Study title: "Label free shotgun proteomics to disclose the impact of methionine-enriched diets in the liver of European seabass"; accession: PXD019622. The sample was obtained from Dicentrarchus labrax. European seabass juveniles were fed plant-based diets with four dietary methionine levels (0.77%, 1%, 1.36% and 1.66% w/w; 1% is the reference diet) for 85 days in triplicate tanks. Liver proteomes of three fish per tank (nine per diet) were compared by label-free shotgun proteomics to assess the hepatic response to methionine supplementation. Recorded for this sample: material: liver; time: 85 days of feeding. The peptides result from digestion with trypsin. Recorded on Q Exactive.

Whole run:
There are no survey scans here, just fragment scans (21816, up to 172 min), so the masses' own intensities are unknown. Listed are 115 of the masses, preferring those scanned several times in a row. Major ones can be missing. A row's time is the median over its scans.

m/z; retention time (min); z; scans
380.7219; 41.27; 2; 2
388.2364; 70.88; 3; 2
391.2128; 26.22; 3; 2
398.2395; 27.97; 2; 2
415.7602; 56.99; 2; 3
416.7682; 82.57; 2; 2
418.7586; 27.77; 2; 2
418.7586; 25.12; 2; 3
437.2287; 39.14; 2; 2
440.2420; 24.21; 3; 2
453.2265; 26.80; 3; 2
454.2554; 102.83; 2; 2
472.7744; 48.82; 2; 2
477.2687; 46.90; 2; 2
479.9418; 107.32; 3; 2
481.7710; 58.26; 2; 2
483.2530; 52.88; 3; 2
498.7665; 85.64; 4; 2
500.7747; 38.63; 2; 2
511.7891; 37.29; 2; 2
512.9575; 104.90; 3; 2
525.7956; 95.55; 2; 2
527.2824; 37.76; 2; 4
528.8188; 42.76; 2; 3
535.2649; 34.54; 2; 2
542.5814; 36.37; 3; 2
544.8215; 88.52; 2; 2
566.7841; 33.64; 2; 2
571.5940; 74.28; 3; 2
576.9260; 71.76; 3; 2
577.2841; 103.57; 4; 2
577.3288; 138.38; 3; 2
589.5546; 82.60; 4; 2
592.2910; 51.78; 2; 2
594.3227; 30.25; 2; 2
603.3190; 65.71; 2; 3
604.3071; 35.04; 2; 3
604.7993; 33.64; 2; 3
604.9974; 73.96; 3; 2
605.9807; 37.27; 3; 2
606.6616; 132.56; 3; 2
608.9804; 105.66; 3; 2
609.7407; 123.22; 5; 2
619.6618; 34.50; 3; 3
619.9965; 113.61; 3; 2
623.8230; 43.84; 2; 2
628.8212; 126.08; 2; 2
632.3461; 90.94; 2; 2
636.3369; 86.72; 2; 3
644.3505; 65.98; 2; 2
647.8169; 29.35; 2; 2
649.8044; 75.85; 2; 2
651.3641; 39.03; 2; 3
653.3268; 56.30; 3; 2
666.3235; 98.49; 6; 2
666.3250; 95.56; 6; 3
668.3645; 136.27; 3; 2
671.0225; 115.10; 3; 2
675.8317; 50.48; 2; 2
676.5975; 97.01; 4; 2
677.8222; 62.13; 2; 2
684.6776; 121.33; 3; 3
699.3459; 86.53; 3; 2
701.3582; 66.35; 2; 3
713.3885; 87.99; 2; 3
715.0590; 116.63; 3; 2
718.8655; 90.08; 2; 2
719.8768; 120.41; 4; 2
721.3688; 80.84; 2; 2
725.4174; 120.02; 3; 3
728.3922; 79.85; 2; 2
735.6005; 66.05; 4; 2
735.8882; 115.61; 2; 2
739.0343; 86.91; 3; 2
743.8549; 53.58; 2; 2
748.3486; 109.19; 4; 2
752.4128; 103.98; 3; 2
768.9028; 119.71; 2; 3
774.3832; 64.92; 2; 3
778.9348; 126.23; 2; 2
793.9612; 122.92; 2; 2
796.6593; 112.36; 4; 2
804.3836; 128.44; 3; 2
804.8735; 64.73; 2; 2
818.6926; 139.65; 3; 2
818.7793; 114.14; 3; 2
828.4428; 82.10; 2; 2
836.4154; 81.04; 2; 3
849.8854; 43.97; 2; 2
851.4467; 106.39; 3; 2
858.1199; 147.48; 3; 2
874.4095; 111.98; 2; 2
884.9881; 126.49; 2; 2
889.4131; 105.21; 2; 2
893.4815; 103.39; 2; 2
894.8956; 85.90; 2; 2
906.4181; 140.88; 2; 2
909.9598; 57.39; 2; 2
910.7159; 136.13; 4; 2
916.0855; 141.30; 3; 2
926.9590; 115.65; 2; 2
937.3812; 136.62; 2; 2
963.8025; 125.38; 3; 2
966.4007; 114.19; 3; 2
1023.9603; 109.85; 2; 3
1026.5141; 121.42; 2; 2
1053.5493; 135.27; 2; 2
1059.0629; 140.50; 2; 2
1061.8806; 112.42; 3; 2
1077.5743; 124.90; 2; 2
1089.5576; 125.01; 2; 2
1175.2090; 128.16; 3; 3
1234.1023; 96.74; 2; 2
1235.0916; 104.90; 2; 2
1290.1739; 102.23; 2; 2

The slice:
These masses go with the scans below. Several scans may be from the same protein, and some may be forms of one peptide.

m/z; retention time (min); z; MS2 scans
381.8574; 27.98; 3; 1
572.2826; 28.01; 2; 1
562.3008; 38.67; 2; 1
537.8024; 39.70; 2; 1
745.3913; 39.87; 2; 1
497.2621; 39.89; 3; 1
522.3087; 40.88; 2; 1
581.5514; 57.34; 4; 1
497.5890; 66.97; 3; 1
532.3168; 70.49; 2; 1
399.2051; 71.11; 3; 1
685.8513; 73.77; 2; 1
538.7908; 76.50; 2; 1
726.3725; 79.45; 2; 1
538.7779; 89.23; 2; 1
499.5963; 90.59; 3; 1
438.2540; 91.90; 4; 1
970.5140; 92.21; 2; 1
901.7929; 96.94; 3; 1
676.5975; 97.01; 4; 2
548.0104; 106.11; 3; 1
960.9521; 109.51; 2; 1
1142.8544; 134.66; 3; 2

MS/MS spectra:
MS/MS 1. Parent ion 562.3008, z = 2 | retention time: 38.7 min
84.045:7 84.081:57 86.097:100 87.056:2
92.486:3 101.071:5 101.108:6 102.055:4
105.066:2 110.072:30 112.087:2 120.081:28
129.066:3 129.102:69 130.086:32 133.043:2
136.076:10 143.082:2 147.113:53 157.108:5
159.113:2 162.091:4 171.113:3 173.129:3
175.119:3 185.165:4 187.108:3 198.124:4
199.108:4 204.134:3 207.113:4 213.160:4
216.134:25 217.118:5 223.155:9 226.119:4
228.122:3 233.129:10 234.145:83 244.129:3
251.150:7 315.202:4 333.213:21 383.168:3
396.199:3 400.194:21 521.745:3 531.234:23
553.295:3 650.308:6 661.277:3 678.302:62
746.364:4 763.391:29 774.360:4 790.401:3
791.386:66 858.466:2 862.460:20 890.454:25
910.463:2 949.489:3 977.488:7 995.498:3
Shortlist:
- RQDMFIVSK 99%
Interpreted peaks: 147.113 -> y1; 234.145 -> y2; 333.213 -> y3; 400.194 -> b3; 531.234 -> b4; 678.302 -> b5; 791.386 -> b6; 396.199 -> b6(2+); 890.454 -> b7; 977.488 -> b8; 129.102 -> y1-H2O; 130.086 -> y1-NH3; 216.134 -> y2-H2O; 217.118 -> y2-NH3; 315.202 -> y3-H2O; 949.489 -> y8-H2O; 383.168 -> b3-NH3; 661.277 -> b5-NH3; 774.360 -> b6-NH3; 650.308 -> a5; 763.391 -> a6; 862.460 -> a7; 553.295 -> precursor-H2O(2+); 159.113 -> int VS-CO; 185.165 -> int IV-CO; 187.108 -> int VS; 213.160 -> int IV; 84.045 -> imm Q-NH3; 84.081 -> imm K-NH3; 86.097 -> imm L/I; 101.071 -> imm Q; 101.108 -> imm K; 112.087 -> imm R-NH3; 120.081 -> imm F

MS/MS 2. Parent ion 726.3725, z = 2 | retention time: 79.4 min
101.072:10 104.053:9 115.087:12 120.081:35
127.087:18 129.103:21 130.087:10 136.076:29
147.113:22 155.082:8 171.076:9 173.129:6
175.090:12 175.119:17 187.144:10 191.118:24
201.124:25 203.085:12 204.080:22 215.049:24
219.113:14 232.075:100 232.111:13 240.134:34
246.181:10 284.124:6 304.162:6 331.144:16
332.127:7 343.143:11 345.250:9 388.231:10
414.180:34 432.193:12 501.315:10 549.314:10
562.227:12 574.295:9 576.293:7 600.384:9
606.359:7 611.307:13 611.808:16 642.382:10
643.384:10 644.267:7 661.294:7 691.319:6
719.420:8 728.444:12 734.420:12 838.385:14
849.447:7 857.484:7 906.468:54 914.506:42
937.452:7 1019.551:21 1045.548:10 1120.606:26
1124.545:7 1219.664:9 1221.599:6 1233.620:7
Shortlist:
- AFSTMGEQVINVR 99%
Interpreted peaks: 175.119 -> y1; 388.231 -> y3; 501.315 -> y4; 600.384 -> y5; 728.444 -> y6; 857.484 -> y7; 914.506 -> y8; 1045.548 -> y9; 1233.620 -> y11; 219.113 -> b2; 191.118 -> a2; 101.072 -> imm Q; 104.053 -> imm M; 120.081 -> imm F
Likely interfering peptide: AC[Carbamidomethyl]VTIGDQNFVVK [z=2] - 147.113 -> y1; 232.075 -> b2; 246.181 -> y2; 331.144 -> b3; 345.250 -> y3; 432.193 -> b4; 606.359 -> y5; 734.420 -> y6; 849.447 -> y7; 906.468 -> y8; 1019.551 -> y9; 1120.606 -> y10; 1219.664 -> y11

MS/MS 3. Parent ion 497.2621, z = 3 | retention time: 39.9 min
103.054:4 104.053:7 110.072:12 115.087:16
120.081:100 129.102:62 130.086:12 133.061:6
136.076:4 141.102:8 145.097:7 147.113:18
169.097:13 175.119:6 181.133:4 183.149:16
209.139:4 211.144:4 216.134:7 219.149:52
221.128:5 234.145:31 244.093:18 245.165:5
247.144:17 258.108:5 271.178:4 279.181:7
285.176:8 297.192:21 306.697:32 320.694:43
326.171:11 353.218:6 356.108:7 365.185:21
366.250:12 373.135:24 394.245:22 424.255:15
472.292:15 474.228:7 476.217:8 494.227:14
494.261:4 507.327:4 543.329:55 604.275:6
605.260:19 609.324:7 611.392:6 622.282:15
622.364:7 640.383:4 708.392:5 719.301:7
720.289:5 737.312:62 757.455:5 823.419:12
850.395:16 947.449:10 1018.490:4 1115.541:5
Shortlist:
- FVKPAPIDQEMSK 99%
Interpreted peaks: 147.113 -> y1; 234.145 -> y2; 365.185 -> y3; 494.227 -> y4; 622.282 -> y5; 737.312 -> y6; 850.395 -> y7; 947.449 -> y8; 474.228 -> y8(2+); 1018.490 -> y9; 1115.541 -> y10; 247.144 -> b2; 472.292 -> b4; 543.329 -> b5; 640.383 -> b6; 320.694 -> b6(2+); 129.102 -> y1-H2O; 130.086 -> y1-NH3; 216.134 -> y2-H2O; 476.217 -> y4-H2O; 604.275 -> y5-H2O; 605.260 -> y5-NH3; 719.301 -> y6-H2O; 720.289 -> y6-NH3; 219.149 -> a2; 141.102 -> int PA-CO; 169.097 -> int PA; 183.149 -> int PI-CO; 211.144 -> int PI; 244.093 -> int DQ; 258.108 -> int QE; 297.192 -> int KPA; 326.171 -> int PID; 373.135 -> int DQE; 394.245 -> int KPAP; 494.261 -> int PAPID; 104.053 -> imm M; 120.081 -> imm F

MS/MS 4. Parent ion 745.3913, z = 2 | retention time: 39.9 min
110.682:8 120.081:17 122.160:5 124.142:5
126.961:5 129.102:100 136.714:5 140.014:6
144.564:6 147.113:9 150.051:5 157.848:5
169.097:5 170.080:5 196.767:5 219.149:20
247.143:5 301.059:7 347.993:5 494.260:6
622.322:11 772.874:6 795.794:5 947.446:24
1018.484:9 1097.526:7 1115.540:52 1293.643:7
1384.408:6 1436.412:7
Same neutral mass as scan 3, at another charge and at about the same time. Shared peaks include scan 3's b2, y1, y8, y9 and y10.
Shortlist:
- FVKPAPIDQEMSK 90%
Interpreted peaks: 147.113 -> y1; 947.446 -> y8; 1018.484 -> y9; 1115.540 -> y10; 622.322 -> y11(2+); 247.143 -> b2; 129.102 -> y1-H2O; 1097.526 -> y10-H2O; 219.149 -> a2; 169.097 -> int PA; 494.260 -> int PAPID; 120.081 -> imm F

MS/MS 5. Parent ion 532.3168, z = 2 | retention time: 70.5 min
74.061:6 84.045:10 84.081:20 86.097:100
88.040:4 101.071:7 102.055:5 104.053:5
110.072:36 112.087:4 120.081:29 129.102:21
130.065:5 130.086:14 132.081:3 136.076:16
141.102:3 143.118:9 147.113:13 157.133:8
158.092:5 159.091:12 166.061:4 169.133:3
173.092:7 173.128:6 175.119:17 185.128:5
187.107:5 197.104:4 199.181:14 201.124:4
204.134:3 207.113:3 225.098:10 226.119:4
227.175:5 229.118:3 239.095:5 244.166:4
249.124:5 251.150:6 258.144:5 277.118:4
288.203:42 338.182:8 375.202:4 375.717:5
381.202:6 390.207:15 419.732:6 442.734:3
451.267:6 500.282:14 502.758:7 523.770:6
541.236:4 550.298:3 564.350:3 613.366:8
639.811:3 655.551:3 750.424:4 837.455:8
Shortlist: no confident match

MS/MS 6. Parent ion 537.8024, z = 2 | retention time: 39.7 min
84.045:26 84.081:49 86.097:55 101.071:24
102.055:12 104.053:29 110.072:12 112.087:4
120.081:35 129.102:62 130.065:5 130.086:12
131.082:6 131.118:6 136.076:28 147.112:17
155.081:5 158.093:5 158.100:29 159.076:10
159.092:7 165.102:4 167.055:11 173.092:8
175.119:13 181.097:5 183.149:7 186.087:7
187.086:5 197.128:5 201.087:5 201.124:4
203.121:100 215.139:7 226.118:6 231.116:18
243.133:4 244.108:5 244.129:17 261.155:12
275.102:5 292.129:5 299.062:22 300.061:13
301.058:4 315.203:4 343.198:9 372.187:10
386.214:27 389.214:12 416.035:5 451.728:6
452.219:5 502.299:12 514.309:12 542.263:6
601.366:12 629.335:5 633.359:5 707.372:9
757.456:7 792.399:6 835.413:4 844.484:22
Shortlist:
- MVSGVVIQGGK 99%
Interpreted peaks: 147.112 -> y1; 261.155 -> y3; 389.214 -> y4; 502.299 -> y5; 601.366 -> y6; 757.456 -> y8; 844.484 -> y9; 231.116 -> b2; 129.102 -> y1-H2O; 130.086 -> y1-NH3; 244.129 -> y3-NH3; 372.187 -> y4-NH3; 203.121 -> a2; 343.198 -> int VSGV; 84.045 -> imm Q-NH3; 84.081 -> imm K-NH3; 86.097 -> imm L/I; 101.071 -> imm Q; 104.053 -> imm M
Likely interfering peptide: TGQGWYQYDKPGGR [z=3] - 159.076 -> b2; 175.119 -> y1; 386.214 -> y4; 514.309 -> y5; 629.335 -> y6; 792.399 -> y7

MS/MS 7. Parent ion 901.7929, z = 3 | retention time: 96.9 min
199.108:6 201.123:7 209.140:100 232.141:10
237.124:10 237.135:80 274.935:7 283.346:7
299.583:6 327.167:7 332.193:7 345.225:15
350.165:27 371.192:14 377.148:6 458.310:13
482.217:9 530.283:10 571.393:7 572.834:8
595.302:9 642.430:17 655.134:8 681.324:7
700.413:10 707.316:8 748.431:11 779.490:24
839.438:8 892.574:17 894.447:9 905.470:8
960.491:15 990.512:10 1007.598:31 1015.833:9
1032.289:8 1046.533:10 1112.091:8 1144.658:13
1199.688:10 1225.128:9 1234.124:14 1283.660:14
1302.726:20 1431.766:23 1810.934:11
Shortlist:
- HVMNLEAVNTYEGTHDIHALILGR 99%
Interpreted peaks: 232.141 -> y2; 345.225 -> y3; 458.310 -> y4; 571.393 -> y5; 642.430 -> y6; 779.490 -> y7; 892.574 -> y8; 1007.598 -> y9; 1144.658 -> y10; 572.834 -> y10(2+); 1302.726 -> y12; 1431.766 -> y13; 905.470 -> y16(2+); 990.512 -> y18(2+); 1234.124 -> y22(2+); 1283.660 -> y23(2+); 237.135 -> b2; 482.217 -> b4; 595.302 -> b5; 894.447 -> b8; 839.438 -> y15-H2O(2+); 1046.533 -> y19-NH3(2+); 1225.128 -> y22-H2O(2+); 350.165 -> b3-H2O; 707.316 -> b6-NH3; 209.140 -> a2

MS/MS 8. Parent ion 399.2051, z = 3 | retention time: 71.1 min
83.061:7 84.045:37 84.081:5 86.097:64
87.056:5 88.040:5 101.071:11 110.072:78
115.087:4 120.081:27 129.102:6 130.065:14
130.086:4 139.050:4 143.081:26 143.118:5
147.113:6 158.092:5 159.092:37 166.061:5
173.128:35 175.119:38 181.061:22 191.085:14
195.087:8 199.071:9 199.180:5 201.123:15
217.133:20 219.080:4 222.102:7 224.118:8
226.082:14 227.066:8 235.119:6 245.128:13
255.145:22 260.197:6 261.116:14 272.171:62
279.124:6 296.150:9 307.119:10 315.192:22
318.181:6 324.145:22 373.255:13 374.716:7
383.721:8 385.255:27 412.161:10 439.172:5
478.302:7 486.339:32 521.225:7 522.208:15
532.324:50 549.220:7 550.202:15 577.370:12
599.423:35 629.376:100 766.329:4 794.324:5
Shortlist:
- QDWHPFLPR 99%
Interpreted peaks: 175.119 -> y1; 272.171 -> y2; 385.255 -> y3; 532.324 -> y4; 629.376 -> y5; 315.192 -> y5(2+); 383.721 -> y6(2+); 158.092 -> y1-NH3; 255.145 -> y2-NH3; 226.082 -> b2-H2O; 227.066 -> b2-NH3; 412.161 -> b3-H2O; 549.220 -> b4-H2O; 550.202 -> b4-NH3; 794.324 -> b6-NH3; 101.071 -> a1; 217.133 -> int PF-CO; 235.119 -> int HP; 245.128 -> int PF; 296.150 -> int WH-CO; 324.145 -> int WH; 439.172 -> int DWH; 84.045 -> imm Q-NH3; 86.097 -> imm L/I; 88.040 -> imm D; 110.072 -> imm H; 120.081 -> imm F; 159.092 -> imm W

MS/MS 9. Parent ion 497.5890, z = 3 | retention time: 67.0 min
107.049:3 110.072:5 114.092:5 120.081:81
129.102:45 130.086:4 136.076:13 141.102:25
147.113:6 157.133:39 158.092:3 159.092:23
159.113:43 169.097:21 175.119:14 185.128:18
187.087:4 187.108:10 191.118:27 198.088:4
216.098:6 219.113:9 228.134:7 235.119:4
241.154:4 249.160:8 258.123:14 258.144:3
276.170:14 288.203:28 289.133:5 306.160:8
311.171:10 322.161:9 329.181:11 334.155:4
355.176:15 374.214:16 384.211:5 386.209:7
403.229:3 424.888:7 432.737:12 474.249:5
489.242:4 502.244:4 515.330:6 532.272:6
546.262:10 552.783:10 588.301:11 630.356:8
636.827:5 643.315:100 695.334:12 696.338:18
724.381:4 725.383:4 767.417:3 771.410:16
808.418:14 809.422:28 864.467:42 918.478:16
Shortlist:
- FAPAWFKPGDAQR 99%
Interpreted peaks: 175.119 -> y1; 374.214 -> y3; 489.242 -> y4; 546.262 -> y5; 643.315 -> y6; 322.161 -> y6(2+); 771.410 -> y7; 386.209 -> y7(2+); 918.478 -> y8; 552.783 -> y9(2+); 588.301 -> y10(2+); 636.827 -> y11(2+); 424.888 -> y11(3+); 219.113 -> b2; 158.092 -> y1-NH3; 191.118 -> a2; 355.176 -> int PAW; 502.244 -> int PAWF; 120.081 -> imm F; 159.092 -> imm W

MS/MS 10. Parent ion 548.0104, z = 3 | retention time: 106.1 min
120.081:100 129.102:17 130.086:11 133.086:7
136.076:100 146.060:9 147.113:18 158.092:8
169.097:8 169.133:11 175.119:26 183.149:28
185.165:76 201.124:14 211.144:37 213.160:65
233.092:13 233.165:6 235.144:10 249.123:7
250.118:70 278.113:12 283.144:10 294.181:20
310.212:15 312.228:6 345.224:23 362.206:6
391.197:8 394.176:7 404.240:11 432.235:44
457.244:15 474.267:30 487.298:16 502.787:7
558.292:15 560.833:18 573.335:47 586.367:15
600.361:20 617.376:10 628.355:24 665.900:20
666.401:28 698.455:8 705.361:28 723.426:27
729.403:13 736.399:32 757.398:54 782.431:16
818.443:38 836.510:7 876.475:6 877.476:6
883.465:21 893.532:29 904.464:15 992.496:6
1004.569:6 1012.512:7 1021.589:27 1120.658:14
Shortlist:
- LVVPLVQGLHVAQLR 99%
Interpreted peaks: 175.119 -> y1; 487.298 -> y4; 586.367 -> y5; 723.426 -> y6; 836.510 -> y7; 893.532 -> y8; 1021.589 -> y9; 1120.658 -> y10; 560.833 -> y10(2+); 617.376 -> y11(2+); 665.900 -> y12(2+); 213.160 -> b2; 312.228 -> b3; 158.092 -> y1-NH3; 1004.569 -> y9-NH3; 502.787 -> y9-NH3(2+); 185.165 -> a2; 310.212 -> int VPL; 666.401 -> y12(2+) iso1

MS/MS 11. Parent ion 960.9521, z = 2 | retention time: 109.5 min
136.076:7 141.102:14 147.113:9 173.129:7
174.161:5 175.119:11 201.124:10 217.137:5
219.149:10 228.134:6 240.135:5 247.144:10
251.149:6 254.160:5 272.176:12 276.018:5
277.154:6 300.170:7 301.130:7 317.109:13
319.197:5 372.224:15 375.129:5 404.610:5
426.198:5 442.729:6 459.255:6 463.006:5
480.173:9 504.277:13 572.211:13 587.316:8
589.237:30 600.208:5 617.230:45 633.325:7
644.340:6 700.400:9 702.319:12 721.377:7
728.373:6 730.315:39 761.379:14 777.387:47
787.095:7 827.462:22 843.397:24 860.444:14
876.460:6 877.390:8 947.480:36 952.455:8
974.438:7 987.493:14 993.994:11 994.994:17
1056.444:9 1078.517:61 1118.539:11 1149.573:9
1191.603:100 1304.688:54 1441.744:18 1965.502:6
Shortlist: unknown
Seems to contain ions of: FVLSGANIMC[Carbamidomethyl]PGLTSPGAK [z=2] - 147.113 -> y1; 247.144 -> b2; 372.224 -> y4; 459.255 -> y5; 827.462 -> y9; 987.493 -> y10; 1118.539 -> y11

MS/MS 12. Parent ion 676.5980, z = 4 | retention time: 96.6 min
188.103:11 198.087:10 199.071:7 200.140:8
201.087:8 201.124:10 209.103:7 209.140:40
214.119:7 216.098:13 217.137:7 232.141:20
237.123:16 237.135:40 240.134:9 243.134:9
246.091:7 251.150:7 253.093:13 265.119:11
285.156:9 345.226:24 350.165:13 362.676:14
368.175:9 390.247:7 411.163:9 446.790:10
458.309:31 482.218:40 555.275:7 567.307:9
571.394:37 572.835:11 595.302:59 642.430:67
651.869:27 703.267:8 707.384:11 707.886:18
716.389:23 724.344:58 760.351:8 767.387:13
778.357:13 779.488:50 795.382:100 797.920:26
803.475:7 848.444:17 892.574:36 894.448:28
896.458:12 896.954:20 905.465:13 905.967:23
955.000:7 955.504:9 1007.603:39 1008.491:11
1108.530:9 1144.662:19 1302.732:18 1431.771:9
The same neutral mass as scan 7, in a different charge state and at about the same time. The peaks in common include scan 7's y7, y8, y9, y10, y10(2+), y12, y13 and y16(2+).
Shortlist:
- HVMNLEAVNTYEGTHDIHALILGR 99%
Interpreted peaks: 232.141 -> y2; 345.226 -> y3; 458.309 -> y4; 571.394 -> y5; 642.430 -> y6; 779.488 -> y7; 390.247 -> y7(2+); 892.574 -> y8; 446.790 -> y8(2+); 1007.603 -> y9; 1144.662 -> y10; 572.835 -> y10(2+); 1302.732 -> y12; 651.869 -> y12(2+); 1431.771 -> y13; 716.389 -> y13(2+); 797.920 -> y14(2+); 848.444 -> y15(2+); 905.465 -> y16(2+); 955.000 -> y17(2+); 237.135 -> b2; 368.175 -> b3; 482.218 -> b4; 595.302 -> b5; 724.344 -> b6; 362.676 -> b6(2+); 795.382 -> b7; 894.448 -> b8; 1008.491 -> b9; 555.275 -> b10(2+); 707.384 -> y13-H2O(2+); 896.458 -> y16-H2O(2+); 896.954 -> y16-NH3(2+); 350.165 -> b3-H2O; 778.357 -> b7-NH3; 209.140 -> a2; 567.307 -> a5; 767.387 -> a7; 188.103 -> int NT-CO; 198.087 -> int NT-H2O; 201.087 -> int EA; 209.103 -> int HA; 214.119 -> int VN; 216.098 -> int NT; 237.123 -> int TY-CO; 243.134 -> int LE; 246.091 -> int MN; 251.150 -> int IH; 253.093 -> int HD; 265.119 -> int TY; 285.156 -> int AVN; 411.163 -> int GTHD; 707.886 -> y13-H2O(2+) iso1; 905.967 -> y16(2+) iso1; 955.504 -> y17(2+) iso1

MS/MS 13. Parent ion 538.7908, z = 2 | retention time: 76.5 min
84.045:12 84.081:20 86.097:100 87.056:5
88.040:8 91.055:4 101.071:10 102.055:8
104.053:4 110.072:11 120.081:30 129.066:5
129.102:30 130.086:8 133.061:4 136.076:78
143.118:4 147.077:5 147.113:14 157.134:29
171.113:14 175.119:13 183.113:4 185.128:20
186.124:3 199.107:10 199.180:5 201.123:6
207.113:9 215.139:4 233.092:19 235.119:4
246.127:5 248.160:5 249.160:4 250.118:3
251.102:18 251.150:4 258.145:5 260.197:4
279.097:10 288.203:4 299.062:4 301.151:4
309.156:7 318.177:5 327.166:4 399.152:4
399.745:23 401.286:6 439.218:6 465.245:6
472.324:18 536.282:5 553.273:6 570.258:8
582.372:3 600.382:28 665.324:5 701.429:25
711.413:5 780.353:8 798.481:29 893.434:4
Shortlist:
- YDPTQALLR 99%
Interpreted peaks: 175.119 -> y1; 288.203 -> y2; 401.286 -> y3; 472.324 -> y4; 600.382 -> y5; 701.429 -> y6; 798.481 -> y7; 399.745 -> y7(2+); 279.097 -> b2; 251.102 -> a2; 157.134 -> int AL-CO; 171.113 -> int PT-CO; 185.128 -> int AL; 199.107 -> int PT; 301.151 -> int TQA; 309.156 -> int PTQ-H2O; 327.166 -> int PTQ; 84.045 -> imm Q-NH3; 86.097 -> imm L/I; 88.040 -> imm D; 101.071 -> imm Q; 136.076 -> imm Y

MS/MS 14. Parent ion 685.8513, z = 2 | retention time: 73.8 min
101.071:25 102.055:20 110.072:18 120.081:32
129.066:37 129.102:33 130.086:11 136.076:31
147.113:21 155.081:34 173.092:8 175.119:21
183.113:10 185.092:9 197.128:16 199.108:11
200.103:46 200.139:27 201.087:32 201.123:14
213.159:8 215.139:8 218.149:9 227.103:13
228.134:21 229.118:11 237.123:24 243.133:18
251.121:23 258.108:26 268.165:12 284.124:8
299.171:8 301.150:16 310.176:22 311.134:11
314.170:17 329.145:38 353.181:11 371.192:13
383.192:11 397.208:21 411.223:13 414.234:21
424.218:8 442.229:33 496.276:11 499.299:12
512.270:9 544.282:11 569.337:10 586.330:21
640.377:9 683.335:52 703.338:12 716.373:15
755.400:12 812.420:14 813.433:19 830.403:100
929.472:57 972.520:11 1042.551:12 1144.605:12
Shortlist:
- AGAELVFGNTTYK 99%
Interpreted peaks: 147.113 -> y1; 310.176 -> y2; 411.223 -> y3; 512.270 -> y4; 683.335 -> y6; 830.403 -> y7; 929.472 -> y8; 1042.551 -> y9; 129.066 -> b2; 200.103 -> b3; 329.145 -> b4; 442.229 -> b5; 129.102 -> y1-H2O; 130.086 -> y1-NH3; 311.134 -> b4-H2O; 424.218 -> b5-H2O; 101.071 -> a2; 301.150 -> a4; 414.234 -> a5; 173.092 -> int AE-CO; 201.087 -> int AE; 213.159 -> int LV; 215.139 -> int EL-CO; 243.133 -> int EL; 258.108 -> int GAE; 314.170 -> int AEL; 371.192 -> int GAEL; 102.055 -> imm E; 120.081 -> imm F; 136.076 -> imm Y

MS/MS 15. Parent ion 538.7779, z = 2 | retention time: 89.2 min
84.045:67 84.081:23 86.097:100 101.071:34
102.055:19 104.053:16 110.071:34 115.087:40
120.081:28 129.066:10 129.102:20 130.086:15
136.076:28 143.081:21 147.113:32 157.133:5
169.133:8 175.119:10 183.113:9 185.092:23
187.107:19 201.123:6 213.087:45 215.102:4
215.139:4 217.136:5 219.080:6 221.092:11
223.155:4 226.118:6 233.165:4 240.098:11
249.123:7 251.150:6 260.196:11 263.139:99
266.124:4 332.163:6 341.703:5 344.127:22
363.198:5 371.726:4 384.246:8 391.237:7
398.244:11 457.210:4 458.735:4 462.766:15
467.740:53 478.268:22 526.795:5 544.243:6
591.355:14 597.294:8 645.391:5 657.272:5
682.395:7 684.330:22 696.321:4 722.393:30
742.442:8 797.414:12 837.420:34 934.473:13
Shortlist:
- AAPDMISMLK 99%
Interpreted peaks: 147.113 -> y1; 260.196 -> y2; 391.237 -> y3; 478.268 -> y4; 591.355 -> y5; 722.393 -> y6; 837.420 -> y7; 934.473 -> y8; 467.740 -> y8(2+); 143.081 -> b2; 129.102 -> y1-H2O; 130.086 -> y1-NH3; 458.735 -> y8-H2O(2+); 115.087 -> a2; 332.163 -> int MIS; 344.127 -> int PDM; 457.210 -> int PDMI; 544.243 -> int PDMIS; 84.081 -> imm K-NH3; 86.097 -> imm L/I; 104.053 -> imm M
Likely interfering peptide: KRPQTALEQQVESMGAHLSAYTSR [z=5] - 175.119 -> y1; 363.198 -> y3; 597.294 -> y5; 682.395 -> b6; 684.330 -> y6; 797.414 -> y7

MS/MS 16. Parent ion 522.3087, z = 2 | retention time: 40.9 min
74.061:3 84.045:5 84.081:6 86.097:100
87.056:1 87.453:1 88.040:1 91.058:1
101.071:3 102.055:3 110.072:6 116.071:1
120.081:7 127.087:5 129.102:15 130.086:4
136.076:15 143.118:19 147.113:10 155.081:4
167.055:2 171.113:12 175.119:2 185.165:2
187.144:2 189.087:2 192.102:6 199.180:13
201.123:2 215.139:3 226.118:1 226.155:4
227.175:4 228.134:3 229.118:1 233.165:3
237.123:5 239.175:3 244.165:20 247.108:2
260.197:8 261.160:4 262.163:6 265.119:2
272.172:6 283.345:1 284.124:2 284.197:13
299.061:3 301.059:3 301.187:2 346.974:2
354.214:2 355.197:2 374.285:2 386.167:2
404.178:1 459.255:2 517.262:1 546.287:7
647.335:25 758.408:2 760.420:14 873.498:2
Shortlist:
- GLIITSSQPK 99%
Interpreted peaks: 147.113 -> y1; 244.165 -> y2; 459.255 -> y4; 546.287 -> y5; 647.335 -> y6; 760.420 -> y7; 873.498 -> y8; 171.113 -> b2; 284.197 -> b3; 129.102 -> y1-H2O; 130.086 -> y1-NH3; 226.155 -> y2-H2O; 354.214 -> y3-H2O; 355.197 -> y3-NH3; 143.118 -> a2; 187.144 -> int IT-CO; 189.087 -> int TS; 199.180 -> int LI-CO; 215.139 -> int IT; 226.118 -> int QP; 227.175 -> int LI; 404.178 -> int TSSQ; 74.061 -> imm T; 84.045 -> imm Q-NH3; 84.081 -> imm K-NH3; 86.097 -> imm L/I; 101.071 -> imm Q

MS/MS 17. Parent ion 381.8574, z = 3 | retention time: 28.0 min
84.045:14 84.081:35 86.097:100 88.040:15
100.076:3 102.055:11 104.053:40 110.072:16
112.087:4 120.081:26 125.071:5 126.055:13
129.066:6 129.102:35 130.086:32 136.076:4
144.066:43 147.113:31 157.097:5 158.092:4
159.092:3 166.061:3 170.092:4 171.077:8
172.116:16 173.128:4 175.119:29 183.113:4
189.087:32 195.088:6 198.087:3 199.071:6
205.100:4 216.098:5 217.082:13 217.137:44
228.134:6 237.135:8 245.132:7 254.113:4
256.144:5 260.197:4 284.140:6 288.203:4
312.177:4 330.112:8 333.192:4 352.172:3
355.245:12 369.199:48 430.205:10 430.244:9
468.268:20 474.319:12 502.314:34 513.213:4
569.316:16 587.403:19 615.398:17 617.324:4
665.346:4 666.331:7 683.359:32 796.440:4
Shortlist:
- DTMINTVGHR 99%
Interpreted peaks: 175.119 -> y1; 312.177 -> y2; 369.199 -> y3; 468.268 -> y4; 569.316 -> y5; 683.359 -> y6; 796.440 -> y7; 217.082 -> b2; 158.092 -> y1-NH3; 352.172 -> y3-NH3; 665.346 -> y6-H2O; 666.331 -> y6-NH3; 199.071 -> b2-H2O; 330.112 -> b3-H2O; 88.040 -> a1; 189.087 -> a2; 129.102 -> int VG-CO; 157.097 -> int VG; 195.088 -> int GH; 198.087 -> int NT-H2O; 216.098 -> int NT; 217.137 -> int MI-CO; 228.134 -> int IN; 245.132 -> int MI; 86.097 -> imm L/I; 104.053 -> imm M; 110.072 -> imm H; 112.087 -> imm R-NH3

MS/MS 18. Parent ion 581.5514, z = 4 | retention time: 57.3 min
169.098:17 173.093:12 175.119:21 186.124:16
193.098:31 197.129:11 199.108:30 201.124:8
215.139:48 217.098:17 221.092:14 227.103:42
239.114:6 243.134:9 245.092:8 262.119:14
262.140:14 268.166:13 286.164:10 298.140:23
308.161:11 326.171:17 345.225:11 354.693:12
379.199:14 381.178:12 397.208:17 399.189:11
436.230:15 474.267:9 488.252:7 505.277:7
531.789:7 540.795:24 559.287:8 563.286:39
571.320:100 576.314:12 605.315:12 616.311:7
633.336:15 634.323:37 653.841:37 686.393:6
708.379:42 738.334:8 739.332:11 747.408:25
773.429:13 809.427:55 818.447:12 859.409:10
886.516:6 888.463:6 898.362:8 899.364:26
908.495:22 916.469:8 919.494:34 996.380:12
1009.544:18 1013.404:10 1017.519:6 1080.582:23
Shortlist: none found
Seems to contain ions of: EITALAPSTMK [z=2] - 243.134 -> b2; 379.199 -> y3; 563.286 -> y5; 634.323 -> y6; 747.408 -> y7; 818.447 -> y8; 919.494 -> y9

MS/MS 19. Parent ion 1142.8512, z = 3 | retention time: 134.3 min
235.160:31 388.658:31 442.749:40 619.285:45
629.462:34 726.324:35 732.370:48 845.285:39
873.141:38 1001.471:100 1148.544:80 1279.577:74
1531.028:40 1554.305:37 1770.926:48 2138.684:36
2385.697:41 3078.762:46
Shortlist:
- LFPSSLNQEDMHGDSVYNIMFGPDIC[Carbamidomethyl]GPGTK 60%
- other 40%
Interpreted peaks: 619.285 -> y6; 732.370 -> y7; 1001.471 -> y10; 1148.544 -> y11; 1279.577 -> y12

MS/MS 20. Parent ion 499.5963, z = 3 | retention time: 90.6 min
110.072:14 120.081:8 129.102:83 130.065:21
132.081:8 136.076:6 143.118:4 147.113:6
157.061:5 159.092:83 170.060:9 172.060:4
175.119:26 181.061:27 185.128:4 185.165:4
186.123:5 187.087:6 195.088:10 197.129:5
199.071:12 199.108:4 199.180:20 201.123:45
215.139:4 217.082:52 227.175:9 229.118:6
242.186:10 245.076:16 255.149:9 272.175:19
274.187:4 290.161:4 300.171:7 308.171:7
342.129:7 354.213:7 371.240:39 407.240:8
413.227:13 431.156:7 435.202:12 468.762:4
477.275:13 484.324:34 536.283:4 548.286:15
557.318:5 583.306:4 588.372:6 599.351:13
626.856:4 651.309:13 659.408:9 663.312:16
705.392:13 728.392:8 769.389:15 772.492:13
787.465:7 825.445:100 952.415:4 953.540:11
Shortlist:
- DEWLKPEDLPVR 99%
Interpreted peaks: 175.119 -> y1; 274.187 -> y2; 371.240 -> y3; 186.123 -> y3(2+); 484.324 -> y4; 599.351 -> y5; 728.392 -> y6; 825.445 -> y7; 413.227 -> y7(2+); 953.540 -> y8; 477.275 -> y8(2+); 626.856 -> y10(2+); 245.076 -> b2; 431.156 -> b3; 769.389 -> b6; 354.213 -> y3-NH3; 468.762 -> y8-NH3(2+); 217.082 -> a2; 197.129 -> int PV; 201.123 -> int DL-CO; 229.118 -> int DL; 242.186 -> int LK; 272.175 -> int WL-CO; 300.171 -> int WL; 342.129 -> int PED; 159.092 -> imm W
Likely interfering peptide: HGIVEDWDLMER [z=3] - 195.088 -> b2; 308.171 -> b3; 407.240 -> b4; 435.202 -> y3; 536.283 -> b5; 548.286 -> y4; 651.309 -> b6; 663.312 -> y5; 952.415 -> b8

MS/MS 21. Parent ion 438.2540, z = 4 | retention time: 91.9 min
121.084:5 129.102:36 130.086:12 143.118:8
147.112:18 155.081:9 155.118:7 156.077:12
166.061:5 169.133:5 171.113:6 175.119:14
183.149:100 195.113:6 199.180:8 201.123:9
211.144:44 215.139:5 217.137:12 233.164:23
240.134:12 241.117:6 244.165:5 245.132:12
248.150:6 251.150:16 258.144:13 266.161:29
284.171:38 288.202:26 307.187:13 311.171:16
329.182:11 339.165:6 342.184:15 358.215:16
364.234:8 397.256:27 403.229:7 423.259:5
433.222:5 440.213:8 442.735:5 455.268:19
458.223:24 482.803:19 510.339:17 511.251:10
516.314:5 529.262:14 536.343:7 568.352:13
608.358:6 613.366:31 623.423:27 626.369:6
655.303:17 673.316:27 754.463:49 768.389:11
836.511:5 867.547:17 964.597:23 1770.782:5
Shortlist:
- KEAEASGLPIMLIIHK 99%
Interpreted peaks: 147.112 -> y1; 284.171 -> y2; 397.256 -> y3; 510.339 -> y4; 623.423 -> y5; 754.463 -> y6; 867.547 -> y7; 964.597 -> y8; 482.803 -> y8(2+); 258.144 -> b2; 329.182 -> b3; 458.223 -> b4; 529.262 -> b5; 673.316 -> b7; 129.102 -> y1-H2O; 130.086 -> y1-NH3; 266.161 -> y2-H2O; 240.134 -> b2-H2O; 241.117 -> b2-NH3; 311.171 -> b3-H2O; 440.213 -> b4-H2O; 511.251 -> b5-H2O; 655.303 -> b7-H2O; 768.389 -> b8-H2O; 433.222 -> b9-H2O(2+); 143.118 -> int GL-CO; 171.113 -> int GL; 183.149 -> int LP-CO; 211.144 -> int LP; 217.137 -> int IM-CO; 245.132 -> int IM; 251.150 -> int IH; 342.184 -> int PIM; 358.215 -> int IML; 364.234 -> int IIH; 455.268 -> int LPIM; 568.352 -> int PIMLI

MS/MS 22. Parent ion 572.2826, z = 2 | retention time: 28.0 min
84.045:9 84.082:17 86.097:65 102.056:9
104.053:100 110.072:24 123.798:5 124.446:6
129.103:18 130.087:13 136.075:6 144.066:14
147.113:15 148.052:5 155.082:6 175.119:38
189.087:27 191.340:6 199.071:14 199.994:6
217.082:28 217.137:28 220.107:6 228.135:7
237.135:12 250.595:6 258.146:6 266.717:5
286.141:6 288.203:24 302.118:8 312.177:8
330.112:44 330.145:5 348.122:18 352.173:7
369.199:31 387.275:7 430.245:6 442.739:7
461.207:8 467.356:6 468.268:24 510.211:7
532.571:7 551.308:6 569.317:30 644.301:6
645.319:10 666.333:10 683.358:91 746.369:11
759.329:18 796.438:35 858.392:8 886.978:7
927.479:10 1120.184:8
Same neutral mass as scan 17, in a different charge state and at about the same time. The peaks in common include that scan's b2, y1, y2, y3, y4, y5, y6 and y7.
Shortlist:
- DTMINTVGHR 99%
Interpreted peaks: 175.119 -> y1; 312.177 -> y2; 369.199 -> y3; 468.268 -> y4; 569.317 -> y5; 683.358 -> y6; 796.438 -> y7; 927.479 -> y8; 217.082 -> b2; 348.122 -> b3; 461.207 -> b4; 352.173 -> y3-NH3; 551.308 -> y5-H2O; 666.333 -> y6-NH3; 199.071 -> b2-H2O; 330.112 -> b3-H2O; 189.087 -> a2; 228.135 -> int IN; 258.146 -> int TVG; 86.097 -> imm L/I; 104.053 -> imm M; 110.072 -> imm H

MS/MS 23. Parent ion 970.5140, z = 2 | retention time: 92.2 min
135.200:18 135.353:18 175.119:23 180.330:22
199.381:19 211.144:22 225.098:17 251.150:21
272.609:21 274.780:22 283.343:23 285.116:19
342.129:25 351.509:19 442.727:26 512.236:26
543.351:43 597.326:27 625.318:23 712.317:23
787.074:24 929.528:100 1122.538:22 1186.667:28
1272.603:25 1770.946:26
Shortlist:
- IPDEGLEASVPSTTPLVSK 90%
Interpreted peaks: 543.351 -> y5; 929.528 -> y9; 1186.667 -> y12; 211.144 -> b2; 512.236 -> b5; 625.318 -> b6; 597.326 -> a6; 342.129 -> int PDE

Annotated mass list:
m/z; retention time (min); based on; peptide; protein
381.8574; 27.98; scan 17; DTMINTVGHR; eci1
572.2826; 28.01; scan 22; DTMINTVGHR; eci1
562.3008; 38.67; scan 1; RQDMFIVSK; alcohol dehydrogenase (NADP(+)) (A0A8P4KMF4)
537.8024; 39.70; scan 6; MVSGVVIQGGK; Neuropilin (A0A8C4HSJ4)
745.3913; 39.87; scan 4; FVKPAPIDQEMSK; sars1
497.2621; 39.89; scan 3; FVKPAPIDQEMSK; sars1
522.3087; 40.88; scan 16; GLIITSSQPK; eci1
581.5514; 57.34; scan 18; not assigned; -
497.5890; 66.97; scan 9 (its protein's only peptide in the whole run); FAPAWFKPGDAQR; Peptidase M20 domain containing 1, tandem duplicate 2 (A0A8P4FW48) (rests on one peptide)
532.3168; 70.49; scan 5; not assigned; -
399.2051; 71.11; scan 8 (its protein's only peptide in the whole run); QDWHPFLPR; Phospholipid scramblase (A0A8P4JZE7) (rests on one peptide)
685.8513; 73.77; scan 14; AGAELVFGNTTYK; esyt1b
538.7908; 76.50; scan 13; YDPTQALLR; Complement component c3b, tandem duplicate 1 (A0A8C4GSL5)
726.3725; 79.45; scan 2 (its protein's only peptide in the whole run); AFSTMGEQVINVR; tRNA selenocysteine 1-associated protein 1 (A0A8P4KSM6) (rests on one peptide)
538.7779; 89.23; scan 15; AAPDMISMLK; a variant or close relative of Glutaryl-CoA dehydrogenase, mitochondrial (A0A8C4NQ09)
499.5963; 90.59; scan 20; DEWLKPEDLPVR; sars1
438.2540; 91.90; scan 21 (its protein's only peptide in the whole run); KEAEASGLPIMLIIHK; txndc12 (rests on one peptide)
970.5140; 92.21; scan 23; IPDEGLEASVPSTTPLVSK; Bromodomain-containing protein 3 (A0A8P4FYV1)
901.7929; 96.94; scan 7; HVMNLEAVNTYEGTHDIHALILGR; Glutaryl-CoA dehydrogenase, mitochondrial (A0A8C4NQ09)
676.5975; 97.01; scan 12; HVMNLEAVNTYEGTHDIHALILGR; Glutaryl-CoA dehydrogenase, mitochondrial (A0A8C4NQ09)
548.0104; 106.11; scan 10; LVVPLVQGLHVAQLR; esyt1b
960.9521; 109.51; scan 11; not assigned; -
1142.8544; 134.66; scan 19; LFPSSLNQEDMHGDSVYNIMFGPDIC[Carbamidomethyl]GPGTK (uncertain); Calreticulin (A0A8P4GRU2), if the peptide is right

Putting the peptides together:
- Scans 3, 4 and 20: 2 peptides of Serine--tRNA ligase, cytoplasmic (sars1, A0A8P4GMJ5). These scans cover residues 287-298 and 475-487 of its 521 residues.
- Scans 7, 12 and 15: 2 peptides of Glutaryl-CoA dehydrogenase, mitochondrial (LOC127355965, A0A8C4NQ09) or of its close relatives.
- Scans 10 and 14: 2 peptides of Extended synaptotagmin-1 (esyt1b, A0A8C4HT70). These scans cover residues 299-313 and 1160-1172 of its 1841 residues.
- Scans 16, 17 and 22: 2 peptides of Enoyl-CoA delta isomerase 1, mitochondrial (eci1, A0A8C4HH04). These scans cover residues 92-101 and 190-199 of its 301 residues.